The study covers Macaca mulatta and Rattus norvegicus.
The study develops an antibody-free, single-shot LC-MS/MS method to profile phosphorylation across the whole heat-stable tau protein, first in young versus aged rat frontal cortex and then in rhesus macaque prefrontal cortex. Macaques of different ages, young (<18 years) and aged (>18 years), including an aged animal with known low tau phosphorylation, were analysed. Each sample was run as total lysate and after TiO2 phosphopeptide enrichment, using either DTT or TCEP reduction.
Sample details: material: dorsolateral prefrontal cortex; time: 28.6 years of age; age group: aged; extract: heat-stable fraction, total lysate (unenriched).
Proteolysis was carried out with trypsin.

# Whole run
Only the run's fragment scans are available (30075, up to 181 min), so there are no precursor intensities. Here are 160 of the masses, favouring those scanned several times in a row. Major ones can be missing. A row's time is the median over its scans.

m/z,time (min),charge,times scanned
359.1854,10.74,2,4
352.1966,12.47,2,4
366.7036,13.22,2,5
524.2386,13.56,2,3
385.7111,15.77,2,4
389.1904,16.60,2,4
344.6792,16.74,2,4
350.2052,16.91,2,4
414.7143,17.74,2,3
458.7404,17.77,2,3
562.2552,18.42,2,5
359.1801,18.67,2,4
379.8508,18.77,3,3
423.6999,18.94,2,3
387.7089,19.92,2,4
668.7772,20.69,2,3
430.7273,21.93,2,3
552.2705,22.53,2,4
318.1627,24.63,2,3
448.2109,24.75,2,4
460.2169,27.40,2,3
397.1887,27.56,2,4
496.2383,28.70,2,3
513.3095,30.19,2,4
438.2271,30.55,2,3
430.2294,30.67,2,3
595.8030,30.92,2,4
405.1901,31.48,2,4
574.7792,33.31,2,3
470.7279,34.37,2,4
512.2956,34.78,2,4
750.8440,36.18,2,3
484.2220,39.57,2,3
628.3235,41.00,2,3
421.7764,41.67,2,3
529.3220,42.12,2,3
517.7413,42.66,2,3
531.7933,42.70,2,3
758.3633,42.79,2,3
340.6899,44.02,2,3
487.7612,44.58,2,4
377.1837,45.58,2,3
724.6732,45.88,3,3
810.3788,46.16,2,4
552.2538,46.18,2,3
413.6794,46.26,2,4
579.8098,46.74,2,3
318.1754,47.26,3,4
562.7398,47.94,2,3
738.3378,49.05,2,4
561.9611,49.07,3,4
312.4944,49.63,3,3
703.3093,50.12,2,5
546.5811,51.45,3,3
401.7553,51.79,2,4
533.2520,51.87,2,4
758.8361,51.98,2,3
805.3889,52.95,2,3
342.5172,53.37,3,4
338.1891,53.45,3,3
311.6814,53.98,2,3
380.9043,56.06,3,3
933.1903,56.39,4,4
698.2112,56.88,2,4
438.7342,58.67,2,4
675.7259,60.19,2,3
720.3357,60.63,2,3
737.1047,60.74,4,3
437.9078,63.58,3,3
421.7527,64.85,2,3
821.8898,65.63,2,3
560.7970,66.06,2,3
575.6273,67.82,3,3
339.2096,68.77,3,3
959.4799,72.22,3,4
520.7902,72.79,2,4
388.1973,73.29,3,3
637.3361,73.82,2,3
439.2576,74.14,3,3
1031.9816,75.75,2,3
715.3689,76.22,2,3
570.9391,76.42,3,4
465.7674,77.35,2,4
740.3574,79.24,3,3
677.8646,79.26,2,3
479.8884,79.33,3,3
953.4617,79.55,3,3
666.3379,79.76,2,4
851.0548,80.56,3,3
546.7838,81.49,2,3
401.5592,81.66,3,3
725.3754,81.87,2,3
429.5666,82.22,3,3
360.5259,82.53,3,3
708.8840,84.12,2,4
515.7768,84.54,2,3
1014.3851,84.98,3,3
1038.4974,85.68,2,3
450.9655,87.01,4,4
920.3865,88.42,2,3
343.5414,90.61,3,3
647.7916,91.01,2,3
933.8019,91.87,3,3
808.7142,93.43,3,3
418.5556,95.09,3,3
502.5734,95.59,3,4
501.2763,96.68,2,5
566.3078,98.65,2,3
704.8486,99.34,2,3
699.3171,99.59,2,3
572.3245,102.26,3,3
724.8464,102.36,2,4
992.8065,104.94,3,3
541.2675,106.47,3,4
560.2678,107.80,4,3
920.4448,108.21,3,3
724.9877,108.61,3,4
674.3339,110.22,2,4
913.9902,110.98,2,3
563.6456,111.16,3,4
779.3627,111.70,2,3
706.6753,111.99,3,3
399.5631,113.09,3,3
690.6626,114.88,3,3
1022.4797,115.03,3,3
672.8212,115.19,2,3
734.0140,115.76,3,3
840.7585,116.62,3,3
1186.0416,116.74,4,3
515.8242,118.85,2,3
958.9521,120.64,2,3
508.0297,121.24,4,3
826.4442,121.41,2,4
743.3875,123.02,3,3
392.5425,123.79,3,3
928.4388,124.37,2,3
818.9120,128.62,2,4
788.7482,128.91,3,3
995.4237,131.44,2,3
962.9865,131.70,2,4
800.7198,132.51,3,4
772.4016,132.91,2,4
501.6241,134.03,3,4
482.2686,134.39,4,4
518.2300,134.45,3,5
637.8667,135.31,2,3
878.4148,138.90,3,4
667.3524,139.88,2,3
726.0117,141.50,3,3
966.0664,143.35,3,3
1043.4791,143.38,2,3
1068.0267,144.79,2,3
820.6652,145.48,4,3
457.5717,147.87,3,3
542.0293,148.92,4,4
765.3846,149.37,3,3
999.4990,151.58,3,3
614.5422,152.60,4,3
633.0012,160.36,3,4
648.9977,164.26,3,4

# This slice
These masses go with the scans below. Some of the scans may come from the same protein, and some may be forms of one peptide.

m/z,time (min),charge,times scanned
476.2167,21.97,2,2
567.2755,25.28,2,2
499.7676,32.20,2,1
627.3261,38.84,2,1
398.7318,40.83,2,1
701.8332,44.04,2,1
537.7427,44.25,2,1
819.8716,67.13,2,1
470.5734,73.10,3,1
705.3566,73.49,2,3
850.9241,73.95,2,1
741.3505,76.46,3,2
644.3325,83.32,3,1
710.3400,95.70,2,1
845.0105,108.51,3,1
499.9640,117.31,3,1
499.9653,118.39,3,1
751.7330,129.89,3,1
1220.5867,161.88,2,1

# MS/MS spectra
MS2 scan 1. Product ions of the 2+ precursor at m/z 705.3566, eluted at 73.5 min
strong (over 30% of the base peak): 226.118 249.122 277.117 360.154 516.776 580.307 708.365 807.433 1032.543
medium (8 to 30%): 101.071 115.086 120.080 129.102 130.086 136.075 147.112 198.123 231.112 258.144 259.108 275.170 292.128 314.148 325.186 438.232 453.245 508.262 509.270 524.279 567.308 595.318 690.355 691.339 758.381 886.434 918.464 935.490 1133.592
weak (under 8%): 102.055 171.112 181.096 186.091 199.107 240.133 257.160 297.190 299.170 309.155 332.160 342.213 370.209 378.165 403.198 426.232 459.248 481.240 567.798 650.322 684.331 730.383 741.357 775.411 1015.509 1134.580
Fragment annotation: [(147.112, "y1 +K"), (275.170, "y2 +Q"), (438.232, "y3 +Y"), (509.270, "y4 +A"), (580.307, "y5 +A"), (708.365, "y6 +Q"), (807.433, "y7 +V"), (935.490, "y8 +Q"), (1032.543, "y9 +P"), (516.776, "y9(2+)"), (1133.592, "y10 +T"), (277.117, "b2 +EF"), (378.165, "b3 +T"), (129.102, "y1-H2O"), (130.086, "y1-NH3"), (257.160, "y2-H2O"), (258.144, "y2-NH3"), (691.339, "y6-NH3"), (918.464, "y8-NH3"), (1015.509, "y9-NH3"), (508.262, "y9-NH3(2+)"), (259.108, "b2-H2O"), (360.154, "b3-H2O"), (684.331, "b6-H2O"), (102.055, "a1"), (249.122, "a2"), (171.112, "int. TP-CO"), (181.096, "int. TP-H2O"), (198.123, "int. PQ-CO"), (199.107, "int. TP"), (226.118, "int. PQ"), (292.128, "int. YQ"), (299.170, "int. VQA"), (325.186, "int. PQV"), (370.209, "int. VQAA"), (426.232, "int. TPQV"), (453.245, "int. PQVQ"), (524.279, "int. PQVQA"), (595.318, "int. PQVQAA"), (101.071, "Imm-Q"), (120.080, "Imm-F"), (136.075, "Imm-Y")]
Peptide: EFTPQVQAAYQK
Probability: 0.99
From: Hemoglobin subunit beta (HBB, P02026) (or a close relative)

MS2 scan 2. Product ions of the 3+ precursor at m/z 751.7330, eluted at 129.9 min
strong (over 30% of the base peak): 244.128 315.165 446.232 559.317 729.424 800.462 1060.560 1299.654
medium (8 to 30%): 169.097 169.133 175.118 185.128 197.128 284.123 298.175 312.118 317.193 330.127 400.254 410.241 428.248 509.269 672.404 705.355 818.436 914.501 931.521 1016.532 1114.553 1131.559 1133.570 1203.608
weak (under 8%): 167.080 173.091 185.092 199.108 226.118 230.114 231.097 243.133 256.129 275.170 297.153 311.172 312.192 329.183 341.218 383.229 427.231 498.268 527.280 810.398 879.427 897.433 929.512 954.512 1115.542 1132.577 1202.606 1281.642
Fragment annotation: [(175.118, "y1 +R"), (317.193, "y3 +AA"), (446.232, "y4 +E"), (559.317, "y5 +L"), (672.404, "y6 +L"), (729.424, "y7 +G"), (800.462, "y8 +A"), (929.512, "y9 +E"), (1016.532, "y10 +S"), (1131.559, "y11 +D"), (1202.606, "y12 +A"), (1299.654, "y13 +P"), (244.128, "b3 +SGV"), (315.165, "b4 +A"), (428.248, "b5 +L"), (954.512, "b11"), (1114.553, "y11-NH3"), (1281.642, "y13-H2O"), (226.118, "b3-H2O"), (297.153, "b4-H2O"), (410.241, "b5-H2O"), (400.254, "a5"), (169.097, "int. PA"), (169.133, "int. PV-CO"), (173.091, "int. TA"), (185.128, "int. AL"), (197.128, "int. PV"), (199.108, "int. TP"), (230.114, "int. TAG"), (243.133, "int. LE"), (256.129, "int. GTP"), (284.123, "int. PAD"), (298.175, "int. PVT"), (329.183, "int. VTAG"), (341.218, "int. GVAL"), (527.280, "int. PVTAGT"), (1203.608, "y12 iso1")]
Peptide: SGVALPVTAGTPADSEAGLLEAAR
Probability: 0.90
From: Phosphoinositide phospholipase C (PLCL1, H9ERR5)

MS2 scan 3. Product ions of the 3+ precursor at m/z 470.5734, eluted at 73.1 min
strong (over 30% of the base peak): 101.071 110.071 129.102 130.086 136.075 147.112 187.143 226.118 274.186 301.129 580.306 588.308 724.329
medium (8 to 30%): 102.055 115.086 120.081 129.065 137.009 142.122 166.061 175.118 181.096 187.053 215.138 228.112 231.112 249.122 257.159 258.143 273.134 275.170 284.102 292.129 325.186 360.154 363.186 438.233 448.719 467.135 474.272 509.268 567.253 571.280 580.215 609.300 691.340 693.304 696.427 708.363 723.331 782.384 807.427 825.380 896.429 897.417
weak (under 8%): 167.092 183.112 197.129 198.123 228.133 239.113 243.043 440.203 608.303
The same neutral mass as scan 1, in a different charge state and at about the same time. Recurring here: scan 1's y1, y2, y3, y4, y5, y6 and y7.
Fragment annotation: [(147.112, "y1 +K"), (275.170, "y2 +Q"), (438.233, "y3 +Y"), (509.268, "y4 +A"), (580.306, "y5 +A"), (708.363, "y6 +Q"), (807.427, "y7 +V"), (129.102, "y1-H2O"), (130.086, "y1-NH3"), (257.159, "y2-H2O"), (258.143, "y2-NH3"), (691.340, "y6-NH3"), (360.154, "b3-H2O"), (102.055, "a1"), (249.122, "a2"), (325.186, "int. PQV"), (101.071, "Imm-Q"), (120.081, "Imm-F"), (136.075, "Imm-Y")]
Peptide: EFTPQVQAAYQK
Probability: 0.99
From: Hemoglobin subunit beta (HBB, P02026) (or a close relative)

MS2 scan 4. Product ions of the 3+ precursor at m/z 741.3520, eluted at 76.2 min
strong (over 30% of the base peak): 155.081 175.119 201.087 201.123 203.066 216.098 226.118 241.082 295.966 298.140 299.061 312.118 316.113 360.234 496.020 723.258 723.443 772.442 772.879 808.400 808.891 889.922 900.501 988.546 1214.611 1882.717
Fragment annotation: [(175.119, "y1 +R"), (360.234, "y3 +GK"), (772.442, "y7"), (900.501, "y8 +Q"), (1214.611, "y11 +ANE"), (772.879, "y14(2+) +SQD"), (808.400, "y15(2+) +A"), (889.922, "y16(2+) +Y"), (203.066, "b2 +DS"), (298.140, "b3-H2O"), (201.123, "int. SL"), (216.098, "int. SQ")]
Peptide: DSLGAYASQDANEQGQNLGKR
Probability: 0.90
From: 182 kDa tankyrase-1-binding protein (EGK_06231, G7NDB3)

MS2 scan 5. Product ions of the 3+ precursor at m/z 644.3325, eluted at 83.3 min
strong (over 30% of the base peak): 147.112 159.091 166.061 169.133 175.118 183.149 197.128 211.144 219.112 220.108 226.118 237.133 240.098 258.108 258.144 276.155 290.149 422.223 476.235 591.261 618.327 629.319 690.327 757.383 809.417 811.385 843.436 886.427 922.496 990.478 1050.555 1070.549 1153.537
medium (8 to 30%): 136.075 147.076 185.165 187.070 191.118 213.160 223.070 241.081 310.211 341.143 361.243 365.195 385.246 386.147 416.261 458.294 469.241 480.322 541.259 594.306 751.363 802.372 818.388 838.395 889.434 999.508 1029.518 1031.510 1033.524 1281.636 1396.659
Fragment annotation: [(147.112, "y1 +K"), (276.155, "y2 +E"), (476.235, "y4 +AE"), (591.261, "y5 +D"), (690.327, "y6 +V"), (818.388, "y7 +Q"), (889.434, "y8 +A"), (990.478, "y9 +T"), (1153.537, "y10 +Y"), (1281.636, "y11 +K"), (1396.659, "y12 +D"), (811.385, "y14(2+) +PQ"), (541.259, "y14(3+)"), (211.144, "b2 +IP"), (310.211, "b3 +V"), (258.144, "y2-H2O"), (802.372, "y14-H2O(2+)"), (183.149, "a2"), (341.143, "int. PQD"), (469.241, "int. PQDK"), (136.075, "Imm-Y")]
Peptide: IPVPQDKYTAQVDAEEK
Probability: 0.99
From: ATP synthase peripheral stalk subunit d, mitochondrial (ATP5PD, F6PTU2)
Further peaks fit a co-eluting peptide: EQWPQC(cam)PTIK, charge 2, m/z 643.81; its peaks: b2 258.108, y3 361.243, y4 458.294, y5 618.327, y7 843.436, y8 1029.518

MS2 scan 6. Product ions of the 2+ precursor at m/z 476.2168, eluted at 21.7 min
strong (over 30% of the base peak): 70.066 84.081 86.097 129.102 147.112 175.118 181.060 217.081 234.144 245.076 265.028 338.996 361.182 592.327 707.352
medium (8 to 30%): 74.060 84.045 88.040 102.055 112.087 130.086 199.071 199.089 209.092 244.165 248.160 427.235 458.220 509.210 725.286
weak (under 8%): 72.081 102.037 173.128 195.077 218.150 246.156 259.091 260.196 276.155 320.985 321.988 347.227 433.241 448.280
Fragment annotation: [(147.112, "y1 +K"), (234.144, "y2 +S"), (347.227, "y3 +L"), (592.327, "y6 +GST"), (707.352, "y7 +D"), (245.076, "b2 +DE"), (129.102, "y1-H2O"), (130.086, "y1-NH3"), (88.040, "a1"), (217.081, "a2"), (74.060, "Imm-T"), (84.045, "Imm-E-H2O"), (84.081, "Imm-K-NH3"), (86.097, "Imm-L/I"), (102.055, "Imm-E")]
Peptide: DEDGSTLSK
Probability: 0.99
From: 182 kDa tankyrase-1-binding protein (EGK_06231, G7NDB3)

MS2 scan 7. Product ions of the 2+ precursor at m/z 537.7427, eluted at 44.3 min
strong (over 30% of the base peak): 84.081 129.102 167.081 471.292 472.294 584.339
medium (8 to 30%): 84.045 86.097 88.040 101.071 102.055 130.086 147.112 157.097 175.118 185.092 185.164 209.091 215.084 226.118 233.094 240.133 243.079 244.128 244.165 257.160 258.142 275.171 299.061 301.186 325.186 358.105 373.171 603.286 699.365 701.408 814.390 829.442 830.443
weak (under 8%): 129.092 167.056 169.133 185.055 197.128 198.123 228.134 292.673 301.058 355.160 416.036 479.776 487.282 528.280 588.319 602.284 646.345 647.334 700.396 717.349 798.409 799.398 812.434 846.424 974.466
Fragment annotation: [(147.112, "y1 +K"), (244.165, "y2 +P"), (301.186, "y3 +G"), (487.282, "y5 +SV"), (584.339, "y6 +P"), (292.673, "y6(2+)"), (699.365, "y7 +D"), (814.390, "y8 +D"), (129.102, "y1-H2O"), (130.086, "y1-NH3"), (243.079, "b2-H2O"), (358.105, "b3-H2O"), (102.055, "a1"), (233.094, "a2"), (226.118, "int. SVG-H2O"), (244.128, "int. SVG"), (84.045, "Imm-E-H2O"), (84.081, "Imm-K-NH3"), (88.040, "Imm-D")]
Peptide: EMDDPSVGPK
Probability: 0.99
From: Splicing factor 3B subunit 2 (SF3B2, G7NC70)

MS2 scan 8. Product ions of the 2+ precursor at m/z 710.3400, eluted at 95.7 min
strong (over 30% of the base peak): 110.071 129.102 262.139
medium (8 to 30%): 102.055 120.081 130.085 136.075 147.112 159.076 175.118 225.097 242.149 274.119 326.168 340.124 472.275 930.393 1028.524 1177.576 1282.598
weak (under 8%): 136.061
Fragment annotation: [(147.112, "y1 +K"), (262.139, "y2 +D"), (472.275, "y4 +PL"), (225.097, "b2 +HS"), (340.124, "b3 +D"), (129.102, "y1-H2O"), (130.085, "y1-NH3"), (1177.576, "y11-H2O"), (930.393, "b9-H2O"), (326.168, "int. PLD"), (110.071, "Imm-H"), (120.081, "Imm-F")]
Peptide: HSDLFSSSSPLDK
Probability: 0.99
From: WASH complex subunit FAM21A (FAM21A, H9Z8S6)

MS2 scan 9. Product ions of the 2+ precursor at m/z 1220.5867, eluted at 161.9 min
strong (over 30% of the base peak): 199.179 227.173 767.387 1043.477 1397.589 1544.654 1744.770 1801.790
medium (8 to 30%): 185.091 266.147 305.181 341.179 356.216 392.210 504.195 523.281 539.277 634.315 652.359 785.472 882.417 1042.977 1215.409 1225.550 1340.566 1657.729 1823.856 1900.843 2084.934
Fragment annotation: [(305.181, "y3 +SAK"), (392.210, "y4 +S"), (539.277, "y5 +F"), (652.359, "y6 +L"), (767.387, "y7 +D"), (882.417, "y8 +D"), (1225.550, "y11 +DEV"), (1340.566, "y12 +D"), (1397.589, "y13 +G"), (1544.654, "y14 +F"), (1657.729, "y15 +L"), (1744.770, "y16 +S"), (1801.790, "y17 +G"), (1900.843, "y18 +V"), (2084.934, "y20 +PS"), (1042.977, "y20(2+)"), (227.173, "b2 +LL"), (356.216, "b3 +E"), (199.179, "a2"), (185.091, "int. PS"), (341.179, "int. PSVG"), (1043.477, "y20(2+) iso1")]
Peptide: LLEPSVGSLFGDDEVDDLFSSAK
Probability: 0.99
From: WASH complex subunit FAM21A (FAM21A, H9Z8S6)

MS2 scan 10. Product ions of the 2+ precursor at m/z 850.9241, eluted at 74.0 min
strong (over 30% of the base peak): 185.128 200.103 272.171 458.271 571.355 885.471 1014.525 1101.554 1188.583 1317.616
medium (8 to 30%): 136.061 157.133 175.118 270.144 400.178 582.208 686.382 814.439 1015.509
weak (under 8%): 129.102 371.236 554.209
Fragment annotation: [(175.118, "y1 +R"), (272.171, "y2 +P"), (371.236, "y3 +V"), (458.271, "y4 +S"), (571.355, "y5 +I"), (686.382, "y6 +D"), (814.439, "y7 +Q"), (885.471, "y8 +A"), (1014.525, "y9 +E"), (1101.554, "y10 +S"), (1188.583, "y11 +S"), (1317.616, "y12 +E"), (185.128, "b2 +LA"), (157.133, "a2"), (200.103, "int. AQ")]
Peptide: LAAQESSEAQDISVPR
Probability: 0.99
From: WASH complex subunit FAM21A (FAM21A, H9Z8S6)

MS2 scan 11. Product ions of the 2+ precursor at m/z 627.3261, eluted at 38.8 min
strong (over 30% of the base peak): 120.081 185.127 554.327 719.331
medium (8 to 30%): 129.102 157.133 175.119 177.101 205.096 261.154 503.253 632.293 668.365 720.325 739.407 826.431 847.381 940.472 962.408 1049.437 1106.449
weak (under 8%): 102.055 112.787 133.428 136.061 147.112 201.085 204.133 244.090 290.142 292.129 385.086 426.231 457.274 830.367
Fragment annotation: [(147.112, "y1 +K"), (204.133, "y2 +G"), (261.154, "y3 +G"), (457.274, "y5 +PV"), (554.327, "y6 +P"), (668.365, "y7 +N"), (739.407, "y8 +A"), (826.431, "y9 +S"), (940.472, "y10 +N"), (185.127, "b2 +IA"), (129.102, "y1-H2O"), (157.133, "a2"), (201.085, "int. AE"), (244.090, "int. EN"), (102.055, "Imm-E")]
Peptide: IAENSANPPVGGK
Probability: 0.99
From: WASH complex subunit FAM21A (FAM21A, H9Z8S6)

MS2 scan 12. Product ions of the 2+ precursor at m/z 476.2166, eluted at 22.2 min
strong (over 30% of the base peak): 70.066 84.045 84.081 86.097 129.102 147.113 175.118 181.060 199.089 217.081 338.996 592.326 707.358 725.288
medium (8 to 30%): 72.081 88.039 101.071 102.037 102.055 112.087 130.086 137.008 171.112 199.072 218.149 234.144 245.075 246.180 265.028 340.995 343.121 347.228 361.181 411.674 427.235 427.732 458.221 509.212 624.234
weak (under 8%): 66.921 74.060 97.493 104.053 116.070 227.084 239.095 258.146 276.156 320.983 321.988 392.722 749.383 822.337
Same precursor as scan 6. The peaks in common include that scan's b2, y1, y2, y3, y6 and y7.
Fragment annotation: [(147.113, "y1 +K"), (234.144, "y2 +S"), (347.228, "y3 +L"), (592.326, "y6 +GST"), (707.358, "y7 +D"), (245.075, "b2 +DE"), (129.102, "y1-H2O"), (130.086, "y1-NH3"), (88.039, "a1"), (217.081, "a2"), (74.060, "Imm-T"), (84.045, "Imm-E-H2O"), (84.081, "Imm-K-NH3"), (86.097, "Imm-L/I"), (102.055, "Imm-E")]
Peptide: DEDGSTLSK
Probability: 0.98
From: 182 kDa tankyrase-1-binding protein (EGK_06231, G7NDB3)

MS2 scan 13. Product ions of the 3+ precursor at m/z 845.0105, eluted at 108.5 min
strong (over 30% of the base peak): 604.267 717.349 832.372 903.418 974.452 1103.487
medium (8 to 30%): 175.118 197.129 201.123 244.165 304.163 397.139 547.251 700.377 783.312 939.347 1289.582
Fragment annotation: none
Peptide: no reliable match

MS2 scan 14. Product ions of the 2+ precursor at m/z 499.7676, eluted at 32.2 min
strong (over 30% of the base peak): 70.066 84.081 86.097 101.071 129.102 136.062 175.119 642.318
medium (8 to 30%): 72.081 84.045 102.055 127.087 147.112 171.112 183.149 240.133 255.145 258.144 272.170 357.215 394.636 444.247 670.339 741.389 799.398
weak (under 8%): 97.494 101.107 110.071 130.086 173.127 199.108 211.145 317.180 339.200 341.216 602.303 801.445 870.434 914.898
Fragment annotation: [(175.119, "y1 +R"), (642.318, "y6"), (741.389, "y7 +V"), (870.434, "y8 +E"), (258.144, "b2 +KE"), (357.215, "b3 +V"), (240.133, "b2-H2O"), (339.200, "b3-H2O"), (101.107, "a1"), (70.066, "Imm-P"), (72.081, "Imm-V"), (84.045, "Imm-E-H2O"), (84.081, "Imm-K-NH3"), (102.055, "Imm-E")]
Peptide: KEVPASPDR
Probability: 0.99
From: 182 kDa tankyrase-1-binding protein (EGK_06231, G7NDB3)

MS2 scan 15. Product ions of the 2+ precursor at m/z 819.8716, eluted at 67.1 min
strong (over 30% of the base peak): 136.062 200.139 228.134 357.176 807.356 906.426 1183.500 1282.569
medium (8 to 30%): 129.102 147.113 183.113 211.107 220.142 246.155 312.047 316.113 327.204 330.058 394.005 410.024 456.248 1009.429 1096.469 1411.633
Fragment annotation: [(246.155, "y2 +AR"), (807.356, "y9"), (906.426, "y10 +V"), (1009.429, "y11 +C"), (1096.469, "y12 +S"), (1183.500, "y13 +S"), (1282.569, "y14 +V"), (228.134, "b2 +NL"), (357.176, "b3 +E"), (456.248, "b4 +V"), (211.107, "b2-NH3"), (200.139, "a2")]
Peptide: NLEVSSCVGSGGSSEAR
Probability: 0.99
From: 182 kDa tankyrase-1-binding protein (EGK_06231, G7NDB3)

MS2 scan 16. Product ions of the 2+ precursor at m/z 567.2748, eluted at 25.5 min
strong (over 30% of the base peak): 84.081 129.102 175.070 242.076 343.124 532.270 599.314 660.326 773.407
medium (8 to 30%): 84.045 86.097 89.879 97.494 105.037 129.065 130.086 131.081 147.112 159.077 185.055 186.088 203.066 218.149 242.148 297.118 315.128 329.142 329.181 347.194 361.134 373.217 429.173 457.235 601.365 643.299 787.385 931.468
Fragment annotation: [(147.112, "y1 +K"), (218.149, "y2 +A"), (347.194, "y3 +E"), (532.270, "y5 +GQ"), (660.326, "y6 +Q"), (773.407, "y7 +L"), (931.468, "y9 +GT"), (203.066, "b2 +DS"), (361.134, "b4 +GT"), (129.102, "y1-H2O"), (130.086, "y1-NH3"), (329.181, "y3-H2O"), (457.235, "y4-H2O"), (643.299, "y6-NH3"), (185.055, "b2-H2O"), (242.076, "b3-H2O"), (343.124, "b4-H2O"), (175.070, "a2"), (131.081, "int. GT-CO"), (159.077, "int. GT"), (186.088, "int. QG"), (242.148, "int. LQ"), (297.118, "int. GQE-H2O"), (315.128, "int. GQE"), (329.142, "int. QEA"), (84.045, "Imm-E-H2O"), (84.081, "Imm-K-NH3"), (86.097, "Imm-L/I")]
Peptide: DSGTLQGQEAK
Probability: 0.99
From: WASH complex subunit FAM21A (FAM21A, H9Z8S6)

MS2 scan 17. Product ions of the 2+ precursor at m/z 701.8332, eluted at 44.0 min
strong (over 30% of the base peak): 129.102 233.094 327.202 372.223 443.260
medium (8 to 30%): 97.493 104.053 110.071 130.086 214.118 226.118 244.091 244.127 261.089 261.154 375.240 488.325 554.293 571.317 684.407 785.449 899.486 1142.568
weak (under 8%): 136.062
Fragment annotation: [(372.223, "y3 +PQK"), (443.260, "y4 +A"), (571.317, "y5 +Q"), (684.407, "y6 +I"), (785.449, "y7 +T"), (899.486, "y8 +N"), (1142.568, "y10 +DQ"), (261.089, "b2 +ME"), (129.102, "y1-H2O"), (130.086, "y1-NH3"), (554.293, "y5-NH3"), (233.094, "a2"), (226.118, "int. PQ"), (244.091, "int. DQ"), (104.053, "Imm-M")]
Peptide: MEDQNTIQAPQK
Probability: 0.99
From: WASH complex subunit FAM21A (FAM21A, H9Z8S6)

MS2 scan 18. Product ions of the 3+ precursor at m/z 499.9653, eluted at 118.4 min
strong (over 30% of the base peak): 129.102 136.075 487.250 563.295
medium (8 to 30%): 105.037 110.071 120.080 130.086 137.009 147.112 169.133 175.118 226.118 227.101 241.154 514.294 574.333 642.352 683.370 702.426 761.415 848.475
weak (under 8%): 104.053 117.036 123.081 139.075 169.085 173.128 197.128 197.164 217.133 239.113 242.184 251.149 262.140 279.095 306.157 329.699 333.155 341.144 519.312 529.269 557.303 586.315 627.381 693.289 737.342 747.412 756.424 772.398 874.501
Fragment annotation: [(147.112, "y1 +K"), (262.140, "y2 +D"), (487.250, "y4 +PQ"), (586.315, "y5 +V"), (683.370, "y6 +P"), (574.333, "b5"), (702.426, "b6 +K"), (129.102, "y1-H2O"), (130.086, "y1-NH3"), (557.303, "b5-NH3"), (333.155, "int. FNA"), (341.144, "int. PQD"), (120.080, "Imm-F")]
Peptide: KFNALKIPVPQDK
Probability: 0.99
From: ATP synthase peripheral stalk subunit d, mitochondrial (ATP5PD, F6PTU2)

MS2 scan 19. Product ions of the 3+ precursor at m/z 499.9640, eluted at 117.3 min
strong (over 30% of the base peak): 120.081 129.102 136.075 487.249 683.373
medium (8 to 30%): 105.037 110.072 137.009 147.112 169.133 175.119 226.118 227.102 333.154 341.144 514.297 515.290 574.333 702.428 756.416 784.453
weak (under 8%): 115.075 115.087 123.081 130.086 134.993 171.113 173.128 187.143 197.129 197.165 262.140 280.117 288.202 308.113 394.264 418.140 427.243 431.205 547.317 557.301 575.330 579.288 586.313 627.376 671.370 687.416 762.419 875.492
The same precursor as scan 18. Shared peaks include scan 18's b5, b6, y1, y2, y4, y5 and y6.
Fragment annotation: [(147.112, "y1 +K"), (262.140, "y2 +D"), (487.249, "y4 +PQ"), (586.313, "y5 +V"), (683.373, "y6 +P"), (574.333, "b5"), (702.428, "b6 +K"), (129.102, "y1-H2O"), (130.086, "y1-NH3"), (557.301, "b5-NH3"), (333.154, "int. FNA"), (341.144, "int. PQD"), (120.081, "Imm-F")]
Peptide: KFNALKIPVPQDK
Probability: 0.99
From: ATP synthase peripheral stalk subunit d, mitochondrial (ATP5PD, F6PTU2)

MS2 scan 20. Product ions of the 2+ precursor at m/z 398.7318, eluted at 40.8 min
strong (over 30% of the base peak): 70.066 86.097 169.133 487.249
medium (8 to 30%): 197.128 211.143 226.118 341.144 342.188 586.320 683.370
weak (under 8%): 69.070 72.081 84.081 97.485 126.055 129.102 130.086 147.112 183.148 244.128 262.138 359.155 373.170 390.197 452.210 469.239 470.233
Against scan 19, this peptide measures about 701.42 Da lighter. Shared peaks include scan 19's y1, y2, y4, y5 and y6.
Fragment annotation: [(147.112, "y1 +K"), (262.138, "y2 +D"), (390.197, "y3 +Q"), (487.249, "y4 +P"), (244.128, "y4(2+)"), (586.320, "y5 +V"), (683.370, "y6 +P"), (342.188, "y6(2+)"), (211.143, "b2 +IP"), (129.102, "y1-H2O"), (130.086, "y1-NH3"), (373.170, "y3-NH3"), (469.239, "y4-H2O"), (183.148, "a2"), (169.133, "int. PV-CO"), (197.128, "int. PV"), (226.118, "int. PQ"), (341.144, "int. PQD"), (70.066, "Imm-P"), (72.081, "Imm-V"), (84.081, "Imm-K-NH3"), (86.097, "Imm-L/I")]
Peptide: IPVPQDK
Probability: 0.99
From: ATP synthase peripheral stalk subunit d, mitochondrial (ATP5PD, F6PTU2)

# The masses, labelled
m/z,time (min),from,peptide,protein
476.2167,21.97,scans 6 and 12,DEDGSTLSK,182 kDa tankyrase-1-binding protein (G7NDB3)
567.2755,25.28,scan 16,DSGTLQGQEAK,FAM21A
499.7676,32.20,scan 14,KEVPASPDR,182 kDa tankyrase-1-binding protein (G7NDB3)
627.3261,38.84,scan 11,IAENSANPPVGGK,FAM21A
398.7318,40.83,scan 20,IPVPQDK,ATP5PD
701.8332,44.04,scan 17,MEDQNTIQAPQK,FAM21A
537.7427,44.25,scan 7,EMDDPSVGPK,SF3B2
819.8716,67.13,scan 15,NLEVSSCVGSGGSSEAR,182 kDa tankyrase-1-binding protein (G7NDB3)
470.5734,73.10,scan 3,EFTPQVQAAYQK,HBB (or a close relative)
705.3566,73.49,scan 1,EFTPQVQAAYQK,HBB (or a close relative)
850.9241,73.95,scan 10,LAAQESSEAQDISVPR,FAM21A
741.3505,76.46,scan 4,DSLGAYASQDANEQGQNLGKR,182 kDa tankyrase-1-binding protein (G7NDB3)
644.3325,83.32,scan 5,IPVPQDKYTAQVDAEEK,ATP5PD
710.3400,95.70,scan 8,HSDLFSSSSPLDK,FAM21A
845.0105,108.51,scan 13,unknown,-
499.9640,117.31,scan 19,KFNALKIPVPQDK,ATP5PD
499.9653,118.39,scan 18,KFNALKIPVPQDK,ATP5PD
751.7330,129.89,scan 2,SGVALPVTAGTPADSEAGLLEAAR,PLCL1
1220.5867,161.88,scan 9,LLEPSVGSLFGDDEVDDLFSSAK,FAM21A

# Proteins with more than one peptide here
- Scans 4, 6, 12, 14 and 15: 4 peptides of 182 kDa tankyrase-1-binding protein (EGK_06231, G7NDB3). These scans cover residues 173-181, 210-218, 894-914 and 1171-1187 of its 1731 residues.
- Scans 5, 18, 19 and 20: 3 peptides of ATP synthase peripheral stalk subunit d, mitochondrial (ATP5PD, F6PTU2). These scans cover residues 73-95 of its 161 residues.
- Scans 8, 9, 10, 11, 16 and 17: 6 peptides of WASH complex subunit FAM21A (FAM21A, H9Z8S6). These scans cover residues 645-655, 777-789, 809-820, 868-890, 1046-1061 and 1148-1160 of its 1335 residues.